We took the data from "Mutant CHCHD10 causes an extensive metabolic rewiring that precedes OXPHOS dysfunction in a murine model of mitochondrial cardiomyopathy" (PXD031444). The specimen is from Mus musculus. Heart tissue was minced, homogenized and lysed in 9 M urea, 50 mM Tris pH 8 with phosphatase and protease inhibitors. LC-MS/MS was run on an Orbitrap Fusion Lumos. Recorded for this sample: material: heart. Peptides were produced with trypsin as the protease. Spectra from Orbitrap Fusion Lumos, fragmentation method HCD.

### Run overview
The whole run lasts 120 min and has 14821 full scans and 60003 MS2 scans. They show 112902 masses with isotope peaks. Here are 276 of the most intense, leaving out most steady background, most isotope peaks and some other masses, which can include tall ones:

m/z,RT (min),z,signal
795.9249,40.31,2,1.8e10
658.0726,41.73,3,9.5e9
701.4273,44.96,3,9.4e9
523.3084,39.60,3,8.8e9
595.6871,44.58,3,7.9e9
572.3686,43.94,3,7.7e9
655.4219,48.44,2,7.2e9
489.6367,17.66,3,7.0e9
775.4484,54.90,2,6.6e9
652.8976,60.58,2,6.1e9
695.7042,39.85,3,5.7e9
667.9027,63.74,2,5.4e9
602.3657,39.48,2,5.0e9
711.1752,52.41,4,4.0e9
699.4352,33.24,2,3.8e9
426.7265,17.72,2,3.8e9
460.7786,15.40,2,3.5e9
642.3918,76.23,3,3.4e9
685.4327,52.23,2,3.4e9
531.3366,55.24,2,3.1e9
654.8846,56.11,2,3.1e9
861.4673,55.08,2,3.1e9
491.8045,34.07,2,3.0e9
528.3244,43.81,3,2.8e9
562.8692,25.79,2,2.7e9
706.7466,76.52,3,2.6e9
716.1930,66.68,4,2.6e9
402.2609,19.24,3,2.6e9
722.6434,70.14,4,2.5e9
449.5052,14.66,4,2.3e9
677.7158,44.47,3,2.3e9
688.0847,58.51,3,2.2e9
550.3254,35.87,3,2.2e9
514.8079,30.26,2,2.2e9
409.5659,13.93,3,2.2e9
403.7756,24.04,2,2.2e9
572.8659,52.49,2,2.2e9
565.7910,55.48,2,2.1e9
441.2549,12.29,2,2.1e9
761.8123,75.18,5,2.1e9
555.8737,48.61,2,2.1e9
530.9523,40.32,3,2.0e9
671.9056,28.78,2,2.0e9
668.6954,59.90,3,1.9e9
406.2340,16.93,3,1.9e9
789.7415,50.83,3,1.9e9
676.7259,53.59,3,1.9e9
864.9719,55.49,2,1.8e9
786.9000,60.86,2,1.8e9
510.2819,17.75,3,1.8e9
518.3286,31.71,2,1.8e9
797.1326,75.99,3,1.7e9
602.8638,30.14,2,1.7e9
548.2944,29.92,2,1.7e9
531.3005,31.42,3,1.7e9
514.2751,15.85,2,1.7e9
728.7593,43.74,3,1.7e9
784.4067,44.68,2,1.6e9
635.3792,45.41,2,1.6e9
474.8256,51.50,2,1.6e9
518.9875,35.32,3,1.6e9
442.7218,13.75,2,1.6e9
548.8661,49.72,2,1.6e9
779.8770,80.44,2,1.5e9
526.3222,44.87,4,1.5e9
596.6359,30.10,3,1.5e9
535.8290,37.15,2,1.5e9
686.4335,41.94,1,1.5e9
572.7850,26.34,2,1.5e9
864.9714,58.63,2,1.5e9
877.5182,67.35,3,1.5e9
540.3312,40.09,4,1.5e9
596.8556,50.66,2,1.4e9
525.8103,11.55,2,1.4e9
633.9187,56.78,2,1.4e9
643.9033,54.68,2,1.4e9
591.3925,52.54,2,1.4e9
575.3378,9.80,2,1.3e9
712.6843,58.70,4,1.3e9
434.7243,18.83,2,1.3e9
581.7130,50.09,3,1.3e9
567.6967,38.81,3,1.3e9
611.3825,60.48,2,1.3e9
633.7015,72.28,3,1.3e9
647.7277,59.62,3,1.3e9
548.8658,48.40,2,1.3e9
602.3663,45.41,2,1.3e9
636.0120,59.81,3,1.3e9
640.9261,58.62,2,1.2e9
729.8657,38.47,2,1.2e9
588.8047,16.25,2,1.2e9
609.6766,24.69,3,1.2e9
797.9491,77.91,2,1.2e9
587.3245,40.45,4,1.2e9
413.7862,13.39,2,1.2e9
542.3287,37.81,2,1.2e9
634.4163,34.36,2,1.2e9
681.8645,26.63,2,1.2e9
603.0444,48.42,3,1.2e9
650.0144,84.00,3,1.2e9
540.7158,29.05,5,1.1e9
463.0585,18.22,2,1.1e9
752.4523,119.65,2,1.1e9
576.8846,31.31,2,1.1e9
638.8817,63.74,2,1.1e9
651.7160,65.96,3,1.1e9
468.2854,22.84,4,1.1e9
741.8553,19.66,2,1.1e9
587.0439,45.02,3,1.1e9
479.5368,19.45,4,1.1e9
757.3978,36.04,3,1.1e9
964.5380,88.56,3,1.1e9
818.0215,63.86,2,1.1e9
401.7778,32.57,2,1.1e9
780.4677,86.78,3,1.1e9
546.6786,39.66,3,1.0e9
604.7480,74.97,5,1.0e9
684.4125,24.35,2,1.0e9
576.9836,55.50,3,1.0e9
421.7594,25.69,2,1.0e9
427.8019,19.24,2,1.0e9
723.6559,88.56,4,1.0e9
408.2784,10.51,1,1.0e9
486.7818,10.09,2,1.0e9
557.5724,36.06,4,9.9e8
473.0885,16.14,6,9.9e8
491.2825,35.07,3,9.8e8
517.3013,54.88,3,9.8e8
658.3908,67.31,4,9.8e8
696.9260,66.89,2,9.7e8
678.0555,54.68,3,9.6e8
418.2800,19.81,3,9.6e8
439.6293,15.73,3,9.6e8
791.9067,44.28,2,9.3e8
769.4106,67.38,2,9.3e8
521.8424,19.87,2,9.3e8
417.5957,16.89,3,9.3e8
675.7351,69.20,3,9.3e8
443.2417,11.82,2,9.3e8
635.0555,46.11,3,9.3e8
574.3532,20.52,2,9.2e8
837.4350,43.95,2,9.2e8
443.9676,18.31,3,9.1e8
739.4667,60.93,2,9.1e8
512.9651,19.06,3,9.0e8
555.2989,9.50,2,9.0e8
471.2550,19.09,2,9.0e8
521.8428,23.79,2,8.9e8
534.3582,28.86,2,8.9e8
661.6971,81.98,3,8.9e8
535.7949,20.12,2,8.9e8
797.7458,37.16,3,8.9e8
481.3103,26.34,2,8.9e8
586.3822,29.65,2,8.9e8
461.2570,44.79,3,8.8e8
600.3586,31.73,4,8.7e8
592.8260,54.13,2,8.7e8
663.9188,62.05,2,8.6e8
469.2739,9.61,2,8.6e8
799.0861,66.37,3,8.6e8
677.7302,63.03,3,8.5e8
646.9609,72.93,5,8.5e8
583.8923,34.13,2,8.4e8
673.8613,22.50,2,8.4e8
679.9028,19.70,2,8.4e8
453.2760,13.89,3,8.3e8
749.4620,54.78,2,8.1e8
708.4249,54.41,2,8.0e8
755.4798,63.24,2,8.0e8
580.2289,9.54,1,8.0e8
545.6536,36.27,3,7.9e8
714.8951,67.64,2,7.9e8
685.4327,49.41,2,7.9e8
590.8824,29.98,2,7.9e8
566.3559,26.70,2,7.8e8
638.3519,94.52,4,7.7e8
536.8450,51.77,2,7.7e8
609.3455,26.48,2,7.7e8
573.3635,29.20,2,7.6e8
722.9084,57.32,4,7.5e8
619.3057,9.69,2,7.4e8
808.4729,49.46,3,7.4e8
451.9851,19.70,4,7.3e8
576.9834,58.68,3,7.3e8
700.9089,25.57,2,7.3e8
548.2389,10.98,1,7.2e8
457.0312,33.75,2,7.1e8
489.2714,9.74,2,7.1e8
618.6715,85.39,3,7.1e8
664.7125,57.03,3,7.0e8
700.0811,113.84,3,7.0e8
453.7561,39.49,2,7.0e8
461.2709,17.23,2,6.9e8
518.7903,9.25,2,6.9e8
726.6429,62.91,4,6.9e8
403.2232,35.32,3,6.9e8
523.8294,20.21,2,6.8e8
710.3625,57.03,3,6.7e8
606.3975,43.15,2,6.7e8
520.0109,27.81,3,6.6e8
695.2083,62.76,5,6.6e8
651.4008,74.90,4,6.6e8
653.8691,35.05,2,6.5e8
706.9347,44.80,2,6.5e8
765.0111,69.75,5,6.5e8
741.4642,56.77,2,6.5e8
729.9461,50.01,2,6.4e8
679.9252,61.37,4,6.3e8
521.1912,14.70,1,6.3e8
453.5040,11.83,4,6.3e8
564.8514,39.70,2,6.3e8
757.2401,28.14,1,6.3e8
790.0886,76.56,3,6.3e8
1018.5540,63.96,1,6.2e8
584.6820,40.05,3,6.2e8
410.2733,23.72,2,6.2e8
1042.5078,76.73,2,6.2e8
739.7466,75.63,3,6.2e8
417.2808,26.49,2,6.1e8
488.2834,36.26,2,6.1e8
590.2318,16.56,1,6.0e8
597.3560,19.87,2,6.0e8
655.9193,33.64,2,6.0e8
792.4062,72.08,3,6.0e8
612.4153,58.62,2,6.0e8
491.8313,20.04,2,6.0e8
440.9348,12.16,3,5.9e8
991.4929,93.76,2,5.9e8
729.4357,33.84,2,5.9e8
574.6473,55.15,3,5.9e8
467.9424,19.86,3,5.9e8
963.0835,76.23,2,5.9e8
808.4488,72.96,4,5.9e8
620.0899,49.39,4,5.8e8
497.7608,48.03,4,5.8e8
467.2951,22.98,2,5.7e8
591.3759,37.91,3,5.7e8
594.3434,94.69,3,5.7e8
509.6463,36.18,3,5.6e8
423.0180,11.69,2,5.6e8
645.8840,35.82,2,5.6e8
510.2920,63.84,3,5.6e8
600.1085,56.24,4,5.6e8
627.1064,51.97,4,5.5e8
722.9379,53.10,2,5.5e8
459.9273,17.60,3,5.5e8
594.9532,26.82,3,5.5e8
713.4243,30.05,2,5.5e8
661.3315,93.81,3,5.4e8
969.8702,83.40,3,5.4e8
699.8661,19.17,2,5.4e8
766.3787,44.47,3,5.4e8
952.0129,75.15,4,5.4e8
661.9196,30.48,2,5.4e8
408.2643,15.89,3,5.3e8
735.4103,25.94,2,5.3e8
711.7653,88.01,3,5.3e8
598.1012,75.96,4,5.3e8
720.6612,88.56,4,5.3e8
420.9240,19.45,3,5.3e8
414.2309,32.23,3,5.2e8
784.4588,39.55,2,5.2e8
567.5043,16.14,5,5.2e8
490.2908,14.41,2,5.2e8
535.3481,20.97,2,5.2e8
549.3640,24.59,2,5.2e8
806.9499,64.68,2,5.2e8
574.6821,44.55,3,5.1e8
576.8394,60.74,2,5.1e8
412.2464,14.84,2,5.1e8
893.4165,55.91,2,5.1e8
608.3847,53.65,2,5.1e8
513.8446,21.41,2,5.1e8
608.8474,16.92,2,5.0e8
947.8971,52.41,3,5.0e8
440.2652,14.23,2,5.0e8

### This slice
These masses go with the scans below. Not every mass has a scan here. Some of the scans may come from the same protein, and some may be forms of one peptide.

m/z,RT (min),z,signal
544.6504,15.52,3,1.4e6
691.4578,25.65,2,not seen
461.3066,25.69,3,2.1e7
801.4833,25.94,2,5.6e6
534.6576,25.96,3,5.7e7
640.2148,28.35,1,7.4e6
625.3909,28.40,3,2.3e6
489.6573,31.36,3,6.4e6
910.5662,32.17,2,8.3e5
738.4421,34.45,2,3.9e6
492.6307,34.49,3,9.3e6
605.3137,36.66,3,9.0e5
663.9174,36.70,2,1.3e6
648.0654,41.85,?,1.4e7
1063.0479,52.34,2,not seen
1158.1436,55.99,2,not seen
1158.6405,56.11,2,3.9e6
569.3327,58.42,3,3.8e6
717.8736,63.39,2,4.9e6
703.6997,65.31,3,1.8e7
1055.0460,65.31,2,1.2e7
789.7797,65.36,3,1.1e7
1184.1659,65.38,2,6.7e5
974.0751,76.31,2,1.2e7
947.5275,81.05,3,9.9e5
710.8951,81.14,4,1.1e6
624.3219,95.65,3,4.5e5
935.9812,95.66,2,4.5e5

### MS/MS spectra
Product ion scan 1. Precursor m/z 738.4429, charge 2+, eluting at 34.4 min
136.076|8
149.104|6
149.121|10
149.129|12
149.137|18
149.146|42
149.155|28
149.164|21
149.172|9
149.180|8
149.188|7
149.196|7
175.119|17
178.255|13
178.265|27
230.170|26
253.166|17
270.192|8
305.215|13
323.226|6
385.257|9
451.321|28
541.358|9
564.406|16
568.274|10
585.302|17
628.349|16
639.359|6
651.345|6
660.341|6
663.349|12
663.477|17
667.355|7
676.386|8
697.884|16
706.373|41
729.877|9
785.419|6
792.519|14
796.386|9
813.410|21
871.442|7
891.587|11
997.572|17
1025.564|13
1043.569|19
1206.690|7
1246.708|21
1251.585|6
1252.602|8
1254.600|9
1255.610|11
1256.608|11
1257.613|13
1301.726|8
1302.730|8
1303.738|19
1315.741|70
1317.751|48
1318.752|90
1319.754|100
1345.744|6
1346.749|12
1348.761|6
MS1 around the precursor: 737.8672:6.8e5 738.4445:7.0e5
Ranking:
1. IREGEVEVLK[TMTpro] | 0.99
From: Caveolae-associated protein 1 (Cavin1, O54724)
Identified fragments: b2-NH3 (253.166); b2 (270.192); intact tag (305.215); y1 (451.321); y2 (564.406); b5-NH3 (568.274); b5 (585.302); y3 (663.477); a7 (785.419); y4 (792.519); b7-NH3 (796.386); b7 (813.410); y5 (891.587); a9 (997.572); b9 (1025.564); y8 (1206.690)

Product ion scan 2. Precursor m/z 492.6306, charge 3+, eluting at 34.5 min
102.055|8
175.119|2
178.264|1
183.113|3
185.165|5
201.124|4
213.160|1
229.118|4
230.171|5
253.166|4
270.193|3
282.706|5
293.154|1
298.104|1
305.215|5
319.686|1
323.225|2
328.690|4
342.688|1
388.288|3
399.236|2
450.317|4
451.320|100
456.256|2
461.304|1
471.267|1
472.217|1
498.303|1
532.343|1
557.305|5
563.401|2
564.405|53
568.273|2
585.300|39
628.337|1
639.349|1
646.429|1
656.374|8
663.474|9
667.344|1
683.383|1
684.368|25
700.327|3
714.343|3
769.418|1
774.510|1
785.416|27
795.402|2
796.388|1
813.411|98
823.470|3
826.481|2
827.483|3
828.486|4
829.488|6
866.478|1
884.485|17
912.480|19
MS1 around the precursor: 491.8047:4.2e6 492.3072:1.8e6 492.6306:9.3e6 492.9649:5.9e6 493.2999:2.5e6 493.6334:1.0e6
The same neutral mass as scan 1, in a different charge state and at about the same time. Recurring here: that scan's b2, b5, b7, y1, y2 and y3.
Ranking:
1. IREGEVEVLK[TMTpro] | 0.99
From: Caveolae-associated protein 1 (Cavin1, O54724)
Identified fragments: imm E (102.055); internal VL-CO (185.165); internal EV-CO (201.124); internal VL (213.160); internal EV (229.118); b2-NH3 (253.166); b2 (270.193); y2 2+ (282.706); b5 2+ (293.154); intact tag (305.215); b6 2+ (342.688); b3 (399.236); y1 (451.320); b4 (456.256); internal REGE (472.217); a5 (557.305); y2 (564.405); b5-NH3 (568.273); b5 (585.300); a6 (656.374); y3 (663.474); b6-NH3 (667.344); b6 (684.368); y4-H2O (774.510); a7 (785.416); b7-H2O (795.402); b7-NH3 (796.388); b7 (813.411); a8 (884.485); b8 (912.480)

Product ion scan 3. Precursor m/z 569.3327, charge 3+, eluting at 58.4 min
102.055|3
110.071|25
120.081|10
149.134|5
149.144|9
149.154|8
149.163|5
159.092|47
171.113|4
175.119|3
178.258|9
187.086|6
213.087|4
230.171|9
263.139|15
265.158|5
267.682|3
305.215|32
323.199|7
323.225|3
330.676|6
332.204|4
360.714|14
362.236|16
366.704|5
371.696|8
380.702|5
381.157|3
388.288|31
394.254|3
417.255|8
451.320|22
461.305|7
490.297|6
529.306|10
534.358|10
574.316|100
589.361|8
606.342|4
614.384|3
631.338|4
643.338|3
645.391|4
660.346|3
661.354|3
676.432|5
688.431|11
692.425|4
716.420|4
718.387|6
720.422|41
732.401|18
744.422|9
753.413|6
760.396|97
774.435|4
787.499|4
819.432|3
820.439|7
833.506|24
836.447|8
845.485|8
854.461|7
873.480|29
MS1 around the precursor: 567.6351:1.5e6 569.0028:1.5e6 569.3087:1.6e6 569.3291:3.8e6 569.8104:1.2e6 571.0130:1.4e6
Ranking:
1. [TMTpro]-RNPGGSLPHTLPR | 0.90
From: Transmembrane protein 64 (Tmem64, Q3U145)
Identified fragments: imm H (110.071); y1 (175.119); intact tag (305.215); y6 2+ (360.714); y7 2+ (417.255); y5-NH3 (606.342); y6 (720.422); y7 (833.506)

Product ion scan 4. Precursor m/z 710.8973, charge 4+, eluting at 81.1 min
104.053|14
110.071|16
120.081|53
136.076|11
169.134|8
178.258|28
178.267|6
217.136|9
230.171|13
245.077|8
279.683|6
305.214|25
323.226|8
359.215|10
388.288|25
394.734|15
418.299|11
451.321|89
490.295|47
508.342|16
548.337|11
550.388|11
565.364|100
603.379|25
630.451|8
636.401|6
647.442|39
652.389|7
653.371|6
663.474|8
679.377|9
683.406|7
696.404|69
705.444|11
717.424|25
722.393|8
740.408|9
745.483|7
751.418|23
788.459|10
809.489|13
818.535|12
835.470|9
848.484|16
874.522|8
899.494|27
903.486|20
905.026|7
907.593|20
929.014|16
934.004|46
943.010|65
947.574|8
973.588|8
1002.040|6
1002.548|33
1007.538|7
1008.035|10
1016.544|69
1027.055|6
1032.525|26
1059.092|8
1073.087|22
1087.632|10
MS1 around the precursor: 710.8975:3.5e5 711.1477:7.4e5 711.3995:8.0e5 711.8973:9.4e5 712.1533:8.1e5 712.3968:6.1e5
Ranking:
1. [TMTpro]-GQLNADEISLRPAQSFLMNK[TMTpro] | 0.99
From: Eukaryotic translation initiation factor 4 gamma 2 (Eif4g2, Q62448)
Identified fragments: imm M (104.053); imm F (120.081); internal DE (245.077); intact tag (305.214); y1 (451.321); b2 (490.295); y2-NH3 (548.337); y2 (565.364); b3 (603.379); y3-NH3 (679.377); y3 (696.404); b4 (717.424); b11 2+ (751.418); b5 (788.459); y4 (809.489); b13 2+ (835.470); y12 2+ (848.484); b14 2+ (899.494); b6 (903.486); y13 2+ (905.026); b15-H2O 2+ (934.004); b15 2+ (943.010); b16-H2O 2+ (1007.538); b16-NH3 2+ (1008.035); b16 2+ (1016.544); y15 2+ (1027.055); b7 (1032.525); b17 2+ (1073.087)

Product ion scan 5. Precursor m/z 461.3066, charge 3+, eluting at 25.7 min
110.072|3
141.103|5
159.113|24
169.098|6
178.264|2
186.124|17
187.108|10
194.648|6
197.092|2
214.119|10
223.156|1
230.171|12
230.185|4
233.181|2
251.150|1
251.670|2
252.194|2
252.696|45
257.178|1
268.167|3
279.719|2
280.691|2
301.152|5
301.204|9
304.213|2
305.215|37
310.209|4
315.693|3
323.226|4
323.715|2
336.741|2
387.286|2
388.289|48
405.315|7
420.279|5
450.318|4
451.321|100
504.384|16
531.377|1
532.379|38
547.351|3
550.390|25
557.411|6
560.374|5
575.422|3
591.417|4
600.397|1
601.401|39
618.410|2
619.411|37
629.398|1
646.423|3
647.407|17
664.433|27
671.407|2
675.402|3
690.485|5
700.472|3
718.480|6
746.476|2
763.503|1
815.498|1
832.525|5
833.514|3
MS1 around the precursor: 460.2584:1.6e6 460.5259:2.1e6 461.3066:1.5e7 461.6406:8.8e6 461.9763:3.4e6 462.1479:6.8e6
Ranking:
1. K[TMTpro]VSVNVK[TMTpro] | 0.65
2. [TMTpro]-KVSVNVK[TMTpro] | 0.15
From: Caveolae-associated protein 1 (Cavin1, O54724), if the peptide is right
Identified fragments, taking the likeliest candidate: internal VS-CO (159.113); internal VS-H2O (169.098); internal VN-CO (186.124); internal VS (187.108); internal VN (214.119); internal SVN (301.152); b3-H2O 2+ (301.204); intact tag (305.215); b3 2+ (310.209); a1 (405.315); y1 (451.321); a2 (504.384); b2 (532.379); y2 (550.390); a3 (591.417); b3-H2O (601.401); b3 (619.411); y3-H2O (646.423); y3-NH3 (647.407); y3 (664.433); a4 (690.485); b4-H2O (700.472); b4 (718.480); y4-NH3 (746.476); y4 (763.503); b5-NH3 (815.498); b5 (832.525); y5-NH3 (833.514)

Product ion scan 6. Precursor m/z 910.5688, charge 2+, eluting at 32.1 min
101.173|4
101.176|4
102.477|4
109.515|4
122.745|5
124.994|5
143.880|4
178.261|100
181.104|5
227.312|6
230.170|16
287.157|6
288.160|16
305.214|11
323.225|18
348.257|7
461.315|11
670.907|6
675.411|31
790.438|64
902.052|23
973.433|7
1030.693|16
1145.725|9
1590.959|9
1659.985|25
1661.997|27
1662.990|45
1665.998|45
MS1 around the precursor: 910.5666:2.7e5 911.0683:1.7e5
Ranking:
1. [TMTpro]-RVDDFK[TMTpro]K[TMTpro] | 0.85
From: Caveolae-associated protein 1 (Cavin1, O54724)
Identified fragments: intact tag (305.214); b1 (461.315); b3 (675.411); b4 (790.438); p-NH3 2+ (902.052); y3 (1030.693); y4 (1145.725)

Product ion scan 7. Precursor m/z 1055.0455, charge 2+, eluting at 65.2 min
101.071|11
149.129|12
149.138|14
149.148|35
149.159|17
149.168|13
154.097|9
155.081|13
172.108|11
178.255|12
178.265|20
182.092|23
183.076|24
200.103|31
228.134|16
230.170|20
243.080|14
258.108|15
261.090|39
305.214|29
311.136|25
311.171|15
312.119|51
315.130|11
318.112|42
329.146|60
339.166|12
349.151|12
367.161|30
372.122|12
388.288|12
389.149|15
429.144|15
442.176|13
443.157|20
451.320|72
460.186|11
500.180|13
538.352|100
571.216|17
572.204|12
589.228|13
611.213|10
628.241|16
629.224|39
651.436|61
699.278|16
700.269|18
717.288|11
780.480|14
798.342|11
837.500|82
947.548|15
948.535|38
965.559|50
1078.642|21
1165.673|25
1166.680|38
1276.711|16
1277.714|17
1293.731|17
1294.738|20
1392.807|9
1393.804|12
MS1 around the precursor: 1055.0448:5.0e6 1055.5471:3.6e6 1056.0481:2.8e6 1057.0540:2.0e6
Ranking:
1. QAEMEGAVQSIQGELSK[TMTpro] | 0.99
From: Caveolae-associated protein 1 (Cavin1, O54724)
Identified fragments: a1 (101.071); a2 (172.108); b2-H2O (182.092); b2-NH3 (183.076); b2 (200.103); internal VQ (228.134); internal EM-H2O (243.080); internal EGA (258.108); internal EM (261.090); intact tag (305.214); b3-H2O (311.136); b3-NH3 (312.119); internal QGE (315.130); internal MEG (318.112); b3 (329.146); internal MEGA (389.149); b4-H2O (442.176); b4-NH3 (443.157); y1 (451.320); b4 (460.186); y2 (538.352); b5-H2O (571.216); b5-NH3 (572.204); b5 (589.228); b6-H2O (628.241); b6-NH3 (629.224); y3 (651.436); b7-H2O (699.278); b7 (717.288); y4 (780.480); b8-H2O (798.342); y5 (837.500); y6-H2O (947.548); y6-NH3 (948.535); y6 (965.559); y7 (1078.642); y8 (1165.673); y9-NH3 (1276.711); y9-NH3 iso1 (1277.714); y9 (1293.731); y9 iso1 (1294.738); y10 (1392.807); y10 iso1 (1393.804)

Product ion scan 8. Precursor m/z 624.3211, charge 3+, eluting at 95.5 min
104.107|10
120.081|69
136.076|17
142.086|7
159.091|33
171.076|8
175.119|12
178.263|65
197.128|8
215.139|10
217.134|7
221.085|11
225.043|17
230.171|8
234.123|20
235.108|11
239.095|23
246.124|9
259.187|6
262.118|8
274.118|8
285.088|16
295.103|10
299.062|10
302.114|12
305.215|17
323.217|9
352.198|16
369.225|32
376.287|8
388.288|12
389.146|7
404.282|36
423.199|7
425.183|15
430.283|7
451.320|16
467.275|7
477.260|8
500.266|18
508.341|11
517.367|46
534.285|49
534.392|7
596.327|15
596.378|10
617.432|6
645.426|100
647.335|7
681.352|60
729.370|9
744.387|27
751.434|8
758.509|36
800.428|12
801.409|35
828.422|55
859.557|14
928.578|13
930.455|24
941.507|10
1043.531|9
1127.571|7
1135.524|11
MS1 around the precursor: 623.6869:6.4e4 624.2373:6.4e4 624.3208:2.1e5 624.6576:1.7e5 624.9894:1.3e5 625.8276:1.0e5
Ranking:
1. [TMTpro]-NDFFLEGPFMPPR | 0.99
From: a variant or close relative of Eukaryotic translation initiation factor 4 gamma 2 (Eif4g2, Q62448)
Identified fragments: imm F (120.081); y1 (175.119); intact tag (305.215); y3-NH3 (352.198); y3 (369.225); y4 (500.266); b2 (534.285); y5 (647.335); b3 (681.352); y6 (744.387); a4 (800.428); y7 (801.409); b4 (828.422); y8 (930.455); b5 (941.507); y9 (1043.531); b7 (1127.571)

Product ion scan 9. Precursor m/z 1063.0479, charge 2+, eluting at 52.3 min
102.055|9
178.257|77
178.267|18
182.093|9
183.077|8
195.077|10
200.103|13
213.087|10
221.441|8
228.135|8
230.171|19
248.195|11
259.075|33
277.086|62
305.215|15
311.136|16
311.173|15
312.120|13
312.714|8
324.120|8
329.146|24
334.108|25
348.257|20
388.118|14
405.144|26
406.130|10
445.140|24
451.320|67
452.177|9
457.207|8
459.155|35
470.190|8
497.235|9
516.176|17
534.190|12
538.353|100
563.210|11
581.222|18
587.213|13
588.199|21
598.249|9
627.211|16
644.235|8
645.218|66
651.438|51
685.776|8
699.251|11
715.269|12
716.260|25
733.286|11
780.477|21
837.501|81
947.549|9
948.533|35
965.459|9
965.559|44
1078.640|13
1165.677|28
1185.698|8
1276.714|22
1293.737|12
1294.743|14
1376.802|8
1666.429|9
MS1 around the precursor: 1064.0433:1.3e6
Against scan 7, this peptide measures about 16.00 Da heavier. The peaks in common include scan 7's y2, y3, y4, y5, y6, y7, y8 and y9. Moved by the same mass: that scan's b7 to 733.286.
Ranking:
1. QAEM[Oxidation]EGAVQSIQGELSK[TMTpro] | 0.99
From: Caveolae-associated protein 1 (Cavin1, O54724)
Identified fragments: imm E (102.055); b2-H2O (182.093); b2-NH3 (183.077); b2 (200.103); internal VQ (228.135); internal EM[Oxidation]-H2O (259.075); internal EM[Oxidation] (277.086); intact tag (305.215); b3-H2O (311.136); b3-NH3 (312.120); b3 (329.146); internal M[Oxidation]EG (334.108); internal EM[Oxidation]E-H2O (388.118); internal M[Oxidation]EGA (405.144); internal EM[Oxidation]E (406.130); y1 (451.320); b4-NH3 (459.155); y2 (538.353); b5-H2O (587.213); b5-NH3 (588.199); b6-CH4SO (598.249); b6-H2O (644.235); b6-NH3 (645.218); y3 (651.438); b7-H2O (715.269); b7-NH3 (716.260); b7 (733.286); y4 (780.477); y5 (837.501); y6-H2O (947.549); y6-NH3 (948.533); y6 (965.559); y7 (1078.640); y8 (1165.677); y9-NH3 (1276.714); y9 (1293.737); y9 iso1 (1294.743)

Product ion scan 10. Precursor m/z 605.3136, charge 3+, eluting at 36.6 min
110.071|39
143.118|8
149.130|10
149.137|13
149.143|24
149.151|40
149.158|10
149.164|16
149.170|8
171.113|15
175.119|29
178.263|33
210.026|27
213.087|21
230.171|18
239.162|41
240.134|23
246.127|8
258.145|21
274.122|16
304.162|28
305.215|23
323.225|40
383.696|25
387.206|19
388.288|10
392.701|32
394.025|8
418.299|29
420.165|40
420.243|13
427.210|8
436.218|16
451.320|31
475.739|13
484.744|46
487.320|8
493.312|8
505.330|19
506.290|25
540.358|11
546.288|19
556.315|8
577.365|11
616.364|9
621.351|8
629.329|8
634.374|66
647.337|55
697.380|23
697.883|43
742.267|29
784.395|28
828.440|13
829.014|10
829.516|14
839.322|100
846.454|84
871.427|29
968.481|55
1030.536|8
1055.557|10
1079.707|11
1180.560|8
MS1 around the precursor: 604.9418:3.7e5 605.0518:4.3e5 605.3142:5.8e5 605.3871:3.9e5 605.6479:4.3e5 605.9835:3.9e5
Ranking:
1. [TMTpro]-LSEPDPSHTLEER | 0.99
From: SPARC-related modular calcium-binding protein 2 (Smoc2, Q8CD91)
Identified fragments: imm H (110.071); y1 (175.119); internal PD (213.087); y2 (304.162); intact tag (305.215); y6-H2O 2+ (383.696); y6 2+ (392.701); b1 (418.299); y7-H2O 2+ (427.210); y7 2+ (436.218); y8-H2O 2+ (475.739); y8 2+ (484.744); b2-H2O (487.320); b2 (505.330); y4 (546.288); b3-H2O (616.364); y5-H2O (629.329); b3 (634.374); y5 (647.337); y6 (784.395); b5-H2O (828.440); b5 (846.454); y7 (871.427); y8 (968.481); b7 (1030.536); y10 (1180.560)

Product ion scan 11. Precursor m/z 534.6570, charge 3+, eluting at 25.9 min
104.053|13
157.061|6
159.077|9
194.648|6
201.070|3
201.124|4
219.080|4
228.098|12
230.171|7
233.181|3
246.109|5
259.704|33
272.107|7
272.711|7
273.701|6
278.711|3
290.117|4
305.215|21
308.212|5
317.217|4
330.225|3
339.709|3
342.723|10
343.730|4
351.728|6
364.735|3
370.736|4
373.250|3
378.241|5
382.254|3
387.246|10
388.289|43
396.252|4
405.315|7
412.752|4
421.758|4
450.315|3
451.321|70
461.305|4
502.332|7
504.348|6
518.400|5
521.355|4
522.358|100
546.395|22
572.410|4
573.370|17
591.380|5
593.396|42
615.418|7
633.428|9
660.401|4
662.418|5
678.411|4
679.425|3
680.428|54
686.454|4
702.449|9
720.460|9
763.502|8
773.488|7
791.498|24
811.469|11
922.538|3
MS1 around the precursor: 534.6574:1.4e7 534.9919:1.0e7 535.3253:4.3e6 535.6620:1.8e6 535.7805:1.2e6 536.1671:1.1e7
Ranking:
1. K[TMTpro]LSSAMSAAK[TMTpro] | 0.80
2. [TMTpro]-KLSSAMSAAK[TMTpro] | 0.15
From: Malate dehydrogenase, cytoplasmic (Mdh1, P14152)
Identified fragments, taking the likeliest candidate: imm M (104.053); internal SA (159.077); internal MS-H2O (201.070); internal LS (201.124); internal MS (219.080); internal SSA-H2O (228.098); internal SSA (246.109); internal SAM-H2O (272.107); b2 2+ (273.701); internal SAM (290.117); intact tag (305.215); b3-H2O 2+ (308.212); b3 2+ (317.217); b4-H2O 2+ (351.728); b5-H2O 2+ (387.246); b5 2+ (396.252); a1 (405.315); y1 (451.321); y2-H2O (504.348); a2 (518.400); y2 (522.358); b2 (546.395); y3 (593.396); b3-H2O (615.418); b3 (633.428); y4-H2O (662.418); y4 (680.428); b4-H2O (702.449); b4 (720.460); a5 (763.502); b5-H2O (773.488); b5 (791.498); y5 (811.469); b6 (922.538)

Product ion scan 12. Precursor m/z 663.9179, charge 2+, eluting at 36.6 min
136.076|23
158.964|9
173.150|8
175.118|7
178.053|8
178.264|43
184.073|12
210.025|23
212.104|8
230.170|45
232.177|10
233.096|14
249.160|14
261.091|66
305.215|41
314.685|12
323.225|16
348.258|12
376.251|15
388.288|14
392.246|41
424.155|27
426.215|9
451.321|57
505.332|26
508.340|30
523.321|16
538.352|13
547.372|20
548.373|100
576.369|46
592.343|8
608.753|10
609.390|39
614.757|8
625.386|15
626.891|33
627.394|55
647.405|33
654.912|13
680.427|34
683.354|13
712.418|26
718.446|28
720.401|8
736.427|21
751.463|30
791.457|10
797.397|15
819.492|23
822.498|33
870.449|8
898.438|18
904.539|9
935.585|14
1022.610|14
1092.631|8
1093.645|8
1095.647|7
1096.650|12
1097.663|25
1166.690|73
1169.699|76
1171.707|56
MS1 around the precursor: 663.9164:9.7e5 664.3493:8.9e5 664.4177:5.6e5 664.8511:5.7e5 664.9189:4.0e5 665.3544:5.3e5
Ranking:
1. [TMTpro]-SLAAATGK[TMTpro] | 0.99
From: Somatostatin (Sst, P60041)
Identified fragments: intact tag (305.215); b1 (392.246); y1 (451.321); b2 (505.332); y2 (508.340); a3 (548.373); b3 (576.369); y3 (609.390); b4 (647.405); p-H2O 2+ (654.912); y4 (680.427); b5 (718.446); y5 (751.463); b6 (819.492); y6 (822.498); y7 (935.585)

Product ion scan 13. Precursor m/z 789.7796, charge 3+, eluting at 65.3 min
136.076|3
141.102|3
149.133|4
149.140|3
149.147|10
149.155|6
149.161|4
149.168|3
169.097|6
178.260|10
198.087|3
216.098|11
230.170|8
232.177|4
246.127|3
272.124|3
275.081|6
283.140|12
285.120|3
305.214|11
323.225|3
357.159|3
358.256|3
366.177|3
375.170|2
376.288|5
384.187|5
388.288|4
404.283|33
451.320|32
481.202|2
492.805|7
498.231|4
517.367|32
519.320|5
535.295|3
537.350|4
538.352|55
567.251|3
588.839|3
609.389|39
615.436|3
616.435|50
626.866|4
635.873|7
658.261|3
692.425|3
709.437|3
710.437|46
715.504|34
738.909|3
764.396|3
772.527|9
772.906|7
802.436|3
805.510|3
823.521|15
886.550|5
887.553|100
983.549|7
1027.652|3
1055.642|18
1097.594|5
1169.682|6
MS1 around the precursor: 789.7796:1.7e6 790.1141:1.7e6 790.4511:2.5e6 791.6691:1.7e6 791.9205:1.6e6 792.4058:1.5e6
Ranking:
1. [TMTpro]-VIVVGN[Deamidated]PANTNC[Carbamidomethyl]LTASK[TMTpro] | 0.99
From: Malate dehydrogenase, cytoplasmic (Mdh1, P14152)
Identified fragments: internal PA-CO (141.102); internal PA (169.097); internal NT-H2O (198.087); internal NT (216.098); internal VGN[Deamidated] (272.124); internal NC[Carbamidomethyl] (275.081); internal PAN (283.140); intact tag (305.214); internal C[Carbamidomethyl]LT-H2O (357.159); internal C[Carbamidomethyl]LT (375.170); a1 (376.288); internal PANT (384.187); b1 (404.283); y1 (451.320); internal PANTN (498.231); b2 (517.367); y2 (538.352); y3 (609.389); b3 (616.435); internal PANTNC[Carbamidomethyl] (658.261); y4-H2O (692.425); y4 (710.437); b4 (715.504); b5 (772.527); y5-H2O (805.510); y5 (823.521); b6 (887.553); y6 (983.549); a8 (1027.652); b8 (1055.642); y7 (1097.594); b9 (1169.682)

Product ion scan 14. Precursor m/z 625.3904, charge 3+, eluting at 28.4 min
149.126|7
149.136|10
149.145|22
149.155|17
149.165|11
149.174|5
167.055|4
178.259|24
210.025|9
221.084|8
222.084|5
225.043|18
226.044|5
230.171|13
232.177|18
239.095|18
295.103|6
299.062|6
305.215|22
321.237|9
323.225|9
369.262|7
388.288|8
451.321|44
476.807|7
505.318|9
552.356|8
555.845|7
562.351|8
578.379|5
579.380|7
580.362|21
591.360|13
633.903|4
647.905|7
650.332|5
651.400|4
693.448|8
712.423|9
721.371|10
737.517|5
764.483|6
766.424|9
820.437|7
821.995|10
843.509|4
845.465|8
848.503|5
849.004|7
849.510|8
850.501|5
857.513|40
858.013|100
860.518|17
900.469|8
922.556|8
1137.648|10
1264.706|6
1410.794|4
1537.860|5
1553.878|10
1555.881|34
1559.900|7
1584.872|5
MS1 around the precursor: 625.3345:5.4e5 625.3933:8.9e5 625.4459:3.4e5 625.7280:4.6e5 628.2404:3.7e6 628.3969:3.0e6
Ranking:
1. [TMTpro]-K[TMTpro]SQGTALEK[TMTpro] | 0.99
From: Malate dehydrogenase, cytoplasmic (Mdh1, P14152)
Identified fragments: intact tag (305.215); b1 2+ (369.262); y1 (451.321); b3 2+ (476.807); b4 2+ (505.318); b5 2+ (555.845); y2-H2O (562.351); y2 (580.362); b6 2+ (591.360); b7 2+ (647.905); y3 (693.448); b8 2+ (712.423); b1 (737.517); y4 (764.483); y5-NH3 (848.503); y6 (922.556); y8 (1137.648)

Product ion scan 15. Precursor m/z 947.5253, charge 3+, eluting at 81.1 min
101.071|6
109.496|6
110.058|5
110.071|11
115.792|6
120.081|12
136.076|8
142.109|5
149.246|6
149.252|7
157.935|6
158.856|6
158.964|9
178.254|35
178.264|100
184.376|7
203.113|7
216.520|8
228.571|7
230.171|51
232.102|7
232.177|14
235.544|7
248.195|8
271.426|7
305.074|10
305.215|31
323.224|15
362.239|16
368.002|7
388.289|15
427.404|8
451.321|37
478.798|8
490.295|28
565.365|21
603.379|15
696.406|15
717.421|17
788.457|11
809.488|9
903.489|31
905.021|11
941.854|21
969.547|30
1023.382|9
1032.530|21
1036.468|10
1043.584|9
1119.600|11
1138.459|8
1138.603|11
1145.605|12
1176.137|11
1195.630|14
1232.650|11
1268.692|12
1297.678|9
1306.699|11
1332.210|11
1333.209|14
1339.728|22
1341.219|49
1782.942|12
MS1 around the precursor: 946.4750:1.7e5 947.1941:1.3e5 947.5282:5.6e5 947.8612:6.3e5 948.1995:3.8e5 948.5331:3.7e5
Same neutral mass as scan 4, at another charge and at about the same time. The peaks in common include that scan's b5, b6, b7, y1, y2, y3, y4 and y13 2+.
Ranking:
1. [TMTpro]-GQLNADEISLRPAQSFLMNK[TMTpro] | 0.99
From: Eukaryotic translation initiation factor 4 gamma 2 (Eif4g2, Q62448)
Identified fragments: imm Q (101.071); imm F (120.081); intact tag (305.215); b1 (362.239); y1 (451.321); b2 (490.295); y2 (565.365); b3 (603.379); y3 (696.406); b4 (717.421); b5 (788.457); y4 (809.488); b6 (903.489); y13 2+ (905.021); p-NH3 3+ (941.854); y14 2+ (969.547); b7 (1032.530); y6 (1043.584); y17 2+ (1119.600); b18 2+ (1138.603); b8 (1145.605); y18 2+ (1176.137); b19 2+ (1195.630); b9 (1232.650); y9 (1339.728)

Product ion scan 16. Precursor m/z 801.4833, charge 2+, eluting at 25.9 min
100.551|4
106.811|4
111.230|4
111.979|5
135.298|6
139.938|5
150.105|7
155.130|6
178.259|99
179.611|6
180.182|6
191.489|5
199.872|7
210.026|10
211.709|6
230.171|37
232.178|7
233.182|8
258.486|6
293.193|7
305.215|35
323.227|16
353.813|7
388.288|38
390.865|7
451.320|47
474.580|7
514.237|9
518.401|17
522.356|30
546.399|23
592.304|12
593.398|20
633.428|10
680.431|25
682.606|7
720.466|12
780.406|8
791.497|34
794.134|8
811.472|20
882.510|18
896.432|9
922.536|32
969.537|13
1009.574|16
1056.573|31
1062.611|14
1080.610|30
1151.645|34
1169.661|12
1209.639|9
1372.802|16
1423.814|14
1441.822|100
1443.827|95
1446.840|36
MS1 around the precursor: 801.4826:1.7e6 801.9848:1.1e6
Ranking:
1. K[TMTpro]LSSAMSAAK[TMTpro] | 0.90
2. [TMTpro]-KLSSAMSAAK[TMTpro] | 0.10
From: Malate dehydrogenase, cytoplasmic (Mdh1, P14152)
Identified fragments, taking the likeliest candidate: intact tag (305.215); y1 (451.320); a2 (518.401); y2 (522.356); b2 (546.399); y3 (593.398); b3 (633.428); y4 (680.431); b4 (720.466); b5 (791.497); y5 (811.472); y6 (882.510); b6 (922.536); y7 (969.537); b7 (1009.574); y8 (1056.573); b8-H2O (1062.611); b8 (1080.610); b9 (1151.645); y9 (1169.661)

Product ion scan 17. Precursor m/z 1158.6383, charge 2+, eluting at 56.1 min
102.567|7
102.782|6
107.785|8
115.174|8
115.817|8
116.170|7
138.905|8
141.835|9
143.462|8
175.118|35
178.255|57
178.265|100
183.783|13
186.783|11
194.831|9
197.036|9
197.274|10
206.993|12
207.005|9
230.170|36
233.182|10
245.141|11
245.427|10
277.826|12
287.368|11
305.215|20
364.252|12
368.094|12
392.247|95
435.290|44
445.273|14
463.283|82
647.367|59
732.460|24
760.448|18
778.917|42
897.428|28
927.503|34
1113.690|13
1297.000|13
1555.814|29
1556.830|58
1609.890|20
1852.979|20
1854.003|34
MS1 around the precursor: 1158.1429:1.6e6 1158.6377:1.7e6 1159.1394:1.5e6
Ranking:
1. [TMTpro]-SAPSIPK[TMTpro]ENFSC[Carbamidomethyl]LTR with an M+1 precursor | 0.80
From: Malate dehydrogenase, cytoplasmic (Mdh1, P14152), if the peptide is right
Identified fragments: y1 (175.118); intact tag (305.215); a1 (364.252); b1 (392.247); a2 (435.290); b2-H2O (445.273); b2 (463.283); b4 (647.367); a5 (732.460); b5 (760.448); y7 (897.428); y10 (1555.814); y10 iso1 (1556.830); y13 (1852.979)

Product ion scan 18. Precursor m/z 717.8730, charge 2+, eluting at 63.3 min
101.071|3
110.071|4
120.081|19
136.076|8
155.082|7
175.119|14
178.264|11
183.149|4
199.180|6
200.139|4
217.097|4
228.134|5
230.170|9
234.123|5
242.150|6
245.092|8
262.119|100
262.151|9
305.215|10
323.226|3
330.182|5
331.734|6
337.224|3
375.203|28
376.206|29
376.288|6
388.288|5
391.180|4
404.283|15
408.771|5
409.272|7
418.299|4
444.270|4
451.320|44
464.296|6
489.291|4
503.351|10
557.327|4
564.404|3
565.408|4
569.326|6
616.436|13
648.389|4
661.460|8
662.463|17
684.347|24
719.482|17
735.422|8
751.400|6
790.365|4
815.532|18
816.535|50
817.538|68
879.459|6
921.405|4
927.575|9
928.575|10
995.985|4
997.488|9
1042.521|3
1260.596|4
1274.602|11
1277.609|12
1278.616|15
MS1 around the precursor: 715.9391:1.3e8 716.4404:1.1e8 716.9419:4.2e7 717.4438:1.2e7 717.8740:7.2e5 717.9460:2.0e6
Ranking:
1. [TMTpro]-SLMDQYFAR | 0.90
From: Eukaryotic translation initiation factor 4 gamma 2 (Eif4g2, Q62448)
Identified fragments: imm Q (101.071); imm F (120.081); imm Y (136.076); y1 (175.119); intact tag (305.215); y5 (684.347); b4 (751.400); b5 (879.459); b6 (1042.521)

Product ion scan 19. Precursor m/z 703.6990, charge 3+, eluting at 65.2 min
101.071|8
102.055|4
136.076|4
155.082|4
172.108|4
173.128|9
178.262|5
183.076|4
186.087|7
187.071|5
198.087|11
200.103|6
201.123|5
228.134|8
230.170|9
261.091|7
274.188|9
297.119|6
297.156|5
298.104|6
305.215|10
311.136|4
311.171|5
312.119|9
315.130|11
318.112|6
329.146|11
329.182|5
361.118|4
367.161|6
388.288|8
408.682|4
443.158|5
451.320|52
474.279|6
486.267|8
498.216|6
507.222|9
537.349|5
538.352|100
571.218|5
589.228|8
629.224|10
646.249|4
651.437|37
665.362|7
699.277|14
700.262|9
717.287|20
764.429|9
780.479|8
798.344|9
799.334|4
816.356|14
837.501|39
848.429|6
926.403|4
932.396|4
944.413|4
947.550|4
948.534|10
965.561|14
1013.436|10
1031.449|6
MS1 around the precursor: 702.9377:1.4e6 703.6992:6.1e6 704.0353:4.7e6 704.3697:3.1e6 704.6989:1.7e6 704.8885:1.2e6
The same neutral mass as scan 7, at another charge and at about the same time. Shared peaks include that scan's b5, b7, y1, y2, y3, y4, y5 and y6.
Ranking:
1. QAEMEGAVQSIQGELSK[TMTpro] | 0.99
From: Caveolae-associated protein 1 (Cavin1, O54724)
Identified fragments: a1 (101.071); imm E (102.055); a2 (172.108); internal SI-CO (173.128); b2-NH3 (183.076); internal QG (186.087); internal EG (187.071); b2 (200.103); internal SI (201.123); internal VQ (228.134); internal EM (261.091); internal QGE-H2O (297.119); intact tag (305.215); b3-H2O (311.136); internal QSI-H2O (311.171); b3-NH3 (312.119); internal QGE (315.130); internal MEG (318.112); b3 (329.146); internal QSI (329.182); b4-NH3 (443.158); y1 (451.320); y6-H2O 2+ (474.279); y2 (538.352); b5-H2O (571.218); b5 (589.228); b6-NH3 (629.224); b6 (646.249); y3 (651.437); b7-H2O (699.277); b7-NH3 (700.262); b7 (717.287); y4 (780.479); b8-H2O (798.344); b8-NH3 (799.334); b8 (816.356); y5 (837.501); b9-H2O (926.403); b9 (944.413); y6-H2O (947.550); y6-NH3 (948.534); y6 (965.561); b10-H2O (1013.436); b10 (1031.449)

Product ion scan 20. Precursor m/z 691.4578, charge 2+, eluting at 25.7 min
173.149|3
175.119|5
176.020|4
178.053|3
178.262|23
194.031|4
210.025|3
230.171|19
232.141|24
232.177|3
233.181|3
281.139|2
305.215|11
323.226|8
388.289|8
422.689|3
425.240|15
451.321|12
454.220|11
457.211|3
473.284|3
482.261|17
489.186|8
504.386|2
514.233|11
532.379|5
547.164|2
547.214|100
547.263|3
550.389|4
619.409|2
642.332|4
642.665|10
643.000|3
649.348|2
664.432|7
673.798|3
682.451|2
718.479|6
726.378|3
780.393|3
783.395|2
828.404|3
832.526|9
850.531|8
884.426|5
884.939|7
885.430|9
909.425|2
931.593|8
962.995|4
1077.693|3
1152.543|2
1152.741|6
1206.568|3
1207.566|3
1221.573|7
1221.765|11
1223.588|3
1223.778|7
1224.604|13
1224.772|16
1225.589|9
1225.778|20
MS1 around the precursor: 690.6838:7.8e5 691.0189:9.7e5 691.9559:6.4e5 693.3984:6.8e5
Ranking:
1. K[TMTpro]VSVNVK[TMTpro] | 0.65
From: Caveolae-associated protein 1 (Cavin1, O54724), if the peptide is right
Identified fragments: intact tag (305.215); y1 (451.321); a2 (504.386); b2 (532.379); y2 (550.389); b3 (619.409); y3 (664.432); p-H2O 2+ (682.451); b4 (718.479); b5 (832.526); y5 (850.531); b6 (931.593)

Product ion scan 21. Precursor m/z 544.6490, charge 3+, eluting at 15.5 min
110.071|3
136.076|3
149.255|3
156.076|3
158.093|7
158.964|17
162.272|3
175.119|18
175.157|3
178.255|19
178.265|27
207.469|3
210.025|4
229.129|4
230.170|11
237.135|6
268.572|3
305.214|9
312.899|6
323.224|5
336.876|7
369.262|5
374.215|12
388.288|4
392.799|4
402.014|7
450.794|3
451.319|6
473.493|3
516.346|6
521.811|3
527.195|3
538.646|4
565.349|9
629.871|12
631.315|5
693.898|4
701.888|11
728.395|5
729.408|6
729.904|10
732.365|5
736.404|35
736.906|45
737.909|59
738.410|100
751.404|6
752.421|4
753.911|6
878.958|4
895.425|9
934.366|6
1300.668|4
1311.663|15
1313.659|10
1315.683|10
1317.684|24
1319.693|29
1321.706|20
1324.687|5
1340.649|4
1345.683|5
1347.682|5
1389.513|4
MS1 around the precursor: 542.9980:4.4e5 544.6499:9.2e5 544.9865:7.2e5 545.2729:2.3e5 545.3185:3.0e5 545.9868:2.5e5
Ranking:
1. [TMTpro]-K[TMTpro]YTQEQAR | 0.99
From: SPARC-related modular calcium-binding protein 2 (Smoc2, Q8CD91)
Identified fragments: imm Y (136.076); y1-NH3 (158.093); y1 (175.119); y2-NH3 (229.129); intact tag (305.214); b1 2+ (369.262); y3 (374.215); b2 2+ (450.794); p-H2O 3+ (538.646); b4 2+ (565.349); b5 2+ (629.871); y5 (631.315); b6 2+ (693.898); b7 2+ (729.408); b7 2+ iso1 (729.904); y6 (732.365); y7 (895.425)

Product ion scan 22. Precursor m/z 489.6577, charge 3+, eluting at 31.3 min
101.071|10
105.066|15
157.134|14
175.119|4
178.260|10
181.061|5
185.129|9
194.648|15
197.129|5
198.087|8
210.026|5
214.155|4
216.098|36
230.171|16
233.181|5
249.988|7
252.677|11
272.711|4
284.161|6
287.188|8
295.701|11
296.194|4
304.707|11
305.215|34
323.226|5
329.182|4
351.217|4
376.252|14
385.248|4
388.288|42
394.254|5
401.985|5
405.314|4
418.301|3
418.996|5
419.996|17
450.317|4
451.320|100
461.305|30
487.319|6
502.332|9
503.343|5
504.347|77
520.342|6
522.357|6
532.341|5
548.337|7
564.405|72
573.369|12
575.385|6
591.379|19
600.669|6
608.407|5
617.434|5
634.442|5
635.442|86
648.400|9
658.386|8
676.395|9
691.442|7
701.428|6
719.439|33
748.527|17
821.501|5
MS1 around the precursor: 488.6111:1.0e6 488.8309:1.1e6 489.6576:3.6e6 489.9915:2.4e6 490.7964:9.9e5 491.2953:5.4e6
Ranking:
1. AK[TMTpro]SQIALK[TMTpro] | 0.99
From: Malate dehydrogenase, cytoplasmic (Mdh1, P14152)
Identified fragments: imm Q (101.071); internal IA-CO (157.134); internal IA (185.129); internal SQ-H2O (198.087); internal SQ (216.098); b2 2+ (252.677); b3-H2O 2+ (287.188); b3 2+ (296.194); intact tag (305.215); internal SQI (329.182); b4-H2O 2+ (351.217); y1 (451.320); b2-NH3 (487.319); internal K[TMTpro]S-H2O (502.332); b2 (504.347); internal K[TMTpro]S (520.342); y2 (564.405); b3-H2O (573.369); b3 (591.379); y3-H2O (617.434); y3 (635.442); internal K[TMTpro]SQ (648.400); a4 (691.442); b4-H2O (701.428); b4 (719.439); y4 (748.527)

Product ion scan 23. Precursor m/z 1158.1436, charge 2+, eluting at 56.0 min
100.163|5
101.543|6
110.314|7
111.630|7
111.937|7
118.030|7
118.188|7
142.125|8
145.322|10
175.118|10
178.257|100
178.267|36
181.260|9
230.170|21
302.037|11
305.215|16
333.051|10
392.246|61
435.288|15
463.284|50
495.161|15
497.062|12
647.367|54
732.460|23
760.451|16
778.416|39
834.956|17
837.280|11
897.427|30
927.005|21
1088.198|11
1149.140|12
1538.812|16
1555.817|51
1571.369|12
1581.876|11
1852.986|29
Ranking:
1. [TMTpro]-SAPSIPK[TMTpro]ENFSC[Carbamidomethyl]LTR | 0.90
From: Malate dehydrogenase, cytoplasmic (Mdh1, P14152)
Identified fragments: y1 (175.118); intact tag (305.215); b1 (392.246); a2 (435.288); b2 (463.284); b4 (647.367); a5 (732.460); b5 (760.451); y10 2+ (778.416); y11 2+ (834.956); y7 (897.427); y13 2+ (927.005); p-H2O 2+ (1149.140); y10 (1555.817); y13 (1852.986)

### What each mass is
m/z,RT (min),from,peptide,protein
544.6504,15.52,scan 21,[TMTpro]-K[TMTpro]YTQEQAR,Smoc2
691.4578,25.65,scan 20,K[TMTpro]VSVNVK[TMTpro] (uncertain),"Cavin1, if the peptide is right"
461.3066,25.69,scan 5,K[TMTpro]VSVNVK[TMTpro] (uncertain),"Cavin1, if the peptide is right"
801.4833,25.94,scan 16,K[TMTpro]LSSAMSAAK[TMTpro] (site uncertain),Mdh1
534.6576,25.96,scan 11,K[TMTpro]LSSAMSAAK[TMTpro] (site uncertain),Mdh1
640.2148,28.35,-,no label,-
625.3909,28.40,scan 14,[TMTpro]-K[TMTpro]SQGTALEK[TMTpro],Mdh1
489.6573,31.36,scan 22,AK[TMTpro]SQIALK[TMTpro],Mdh1
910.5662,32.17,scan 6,[TMTpro]-RVDDFK[TMTpro]K[TMTpro],Cavin1
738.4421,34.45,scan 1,IREGEVEVLK[TMTpro],Cavin1
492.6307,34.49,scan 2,IREGEVEVLK[TMTpro],Cavin1
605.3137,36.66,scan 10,[TMTpro]-LSEPDPSHTLEER,Smoc2
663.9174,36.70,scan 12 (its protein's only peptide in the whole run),[TMTpro]-SLAAATGK[TMTpro],Sst (rests on one peptide)
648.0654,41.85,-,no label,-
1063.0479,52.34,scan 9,QAEM[Oxidation]EGAVQSIQGELSK[TMTpro],Cavin1
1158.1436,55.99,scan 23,[TMTpro]-SAPSIPK[TMTpro]ENFSC[Carbamidomethyl]LTR,Mdh1
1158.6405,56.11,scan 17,[TMTpro]-SAPSIPK[TMTpro]ENFSC[Carbamidomethyl]LTR with an M+1 precursor (uncertain),"Mdh1, if the peptide is right"
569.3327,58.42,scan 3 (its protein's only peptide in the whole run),[TMTpro]-RNPGGSLPHTLPR,Tmem64 (rests on one peptide)
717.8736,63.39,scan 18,[TMTpro]-SLMDQYFAR,Eif4g2
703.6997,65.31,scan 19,QAEMEGAVQSIQGELSK[TMTpro],Cavin1
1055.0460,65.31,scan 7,QAEMEGAVQSIQGELSK[TMTpro],Cavin1
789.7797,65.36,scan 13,[TMTpro]-VIVVGN[Deamidated]PANTNC[Carbamidomethyl]LTASK[TMTpro],Mdh1
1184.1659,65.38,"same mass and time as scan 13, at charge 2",[TMTpro]-VIVVGN[Deamidated]PANTNC[Carbamidomethyl]LTASK[TMTpro],Mdh1
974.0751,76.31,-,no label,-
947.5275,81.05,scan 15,[TMTpro]-GQLNADEISLRPAQSFLMNK[TMTpro],Eif4g2
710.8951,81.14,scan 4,[TMTpro]-GQLNADEISLRPAQSFLMNK[TMTpro],Eif4g2
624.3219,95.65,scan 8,[TMTpro]-NDFFLEGPFMPPR,a variant or close relative of Eif4g2
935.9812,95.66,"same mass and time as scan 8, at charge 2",[TMTpro]-NDFFLEGPFMPPR,a variant or close relative of Eif4g2

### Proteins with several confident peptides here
- Scans 1, 2, 6, 7, 9 and 19: 3 peptides of Caveolae-associated protein 1 (Cavin1, O54724). These scans cover residues 81-97, 230-236 and 330-339 of its 392 residues. Scans 5 and 20 may belong here too.
- Scans 4, 8, 15 and 18: 3 peptides of Eukaryotic translation initiation factor 4 gamma 2 (Eif4g2, Q62448) or of its close relatives.
- Scans 10 and 21: 2 peptides of SPARC-related modular calcium-binding protein 2 (Smoc2, Q8CD91). These scans cover residues 95-102 and 338-350 of its 447 residues.
- Scans 11, 13, 14, 16, 22 and 23: 5 peptides of Malate dehydrogenase, cytoplasmic (Mdh1, P14152). These scans cover residues 110-118, 126-157, 163-170 and 239-248 of its 334 residues. Scan 17 may belong here too.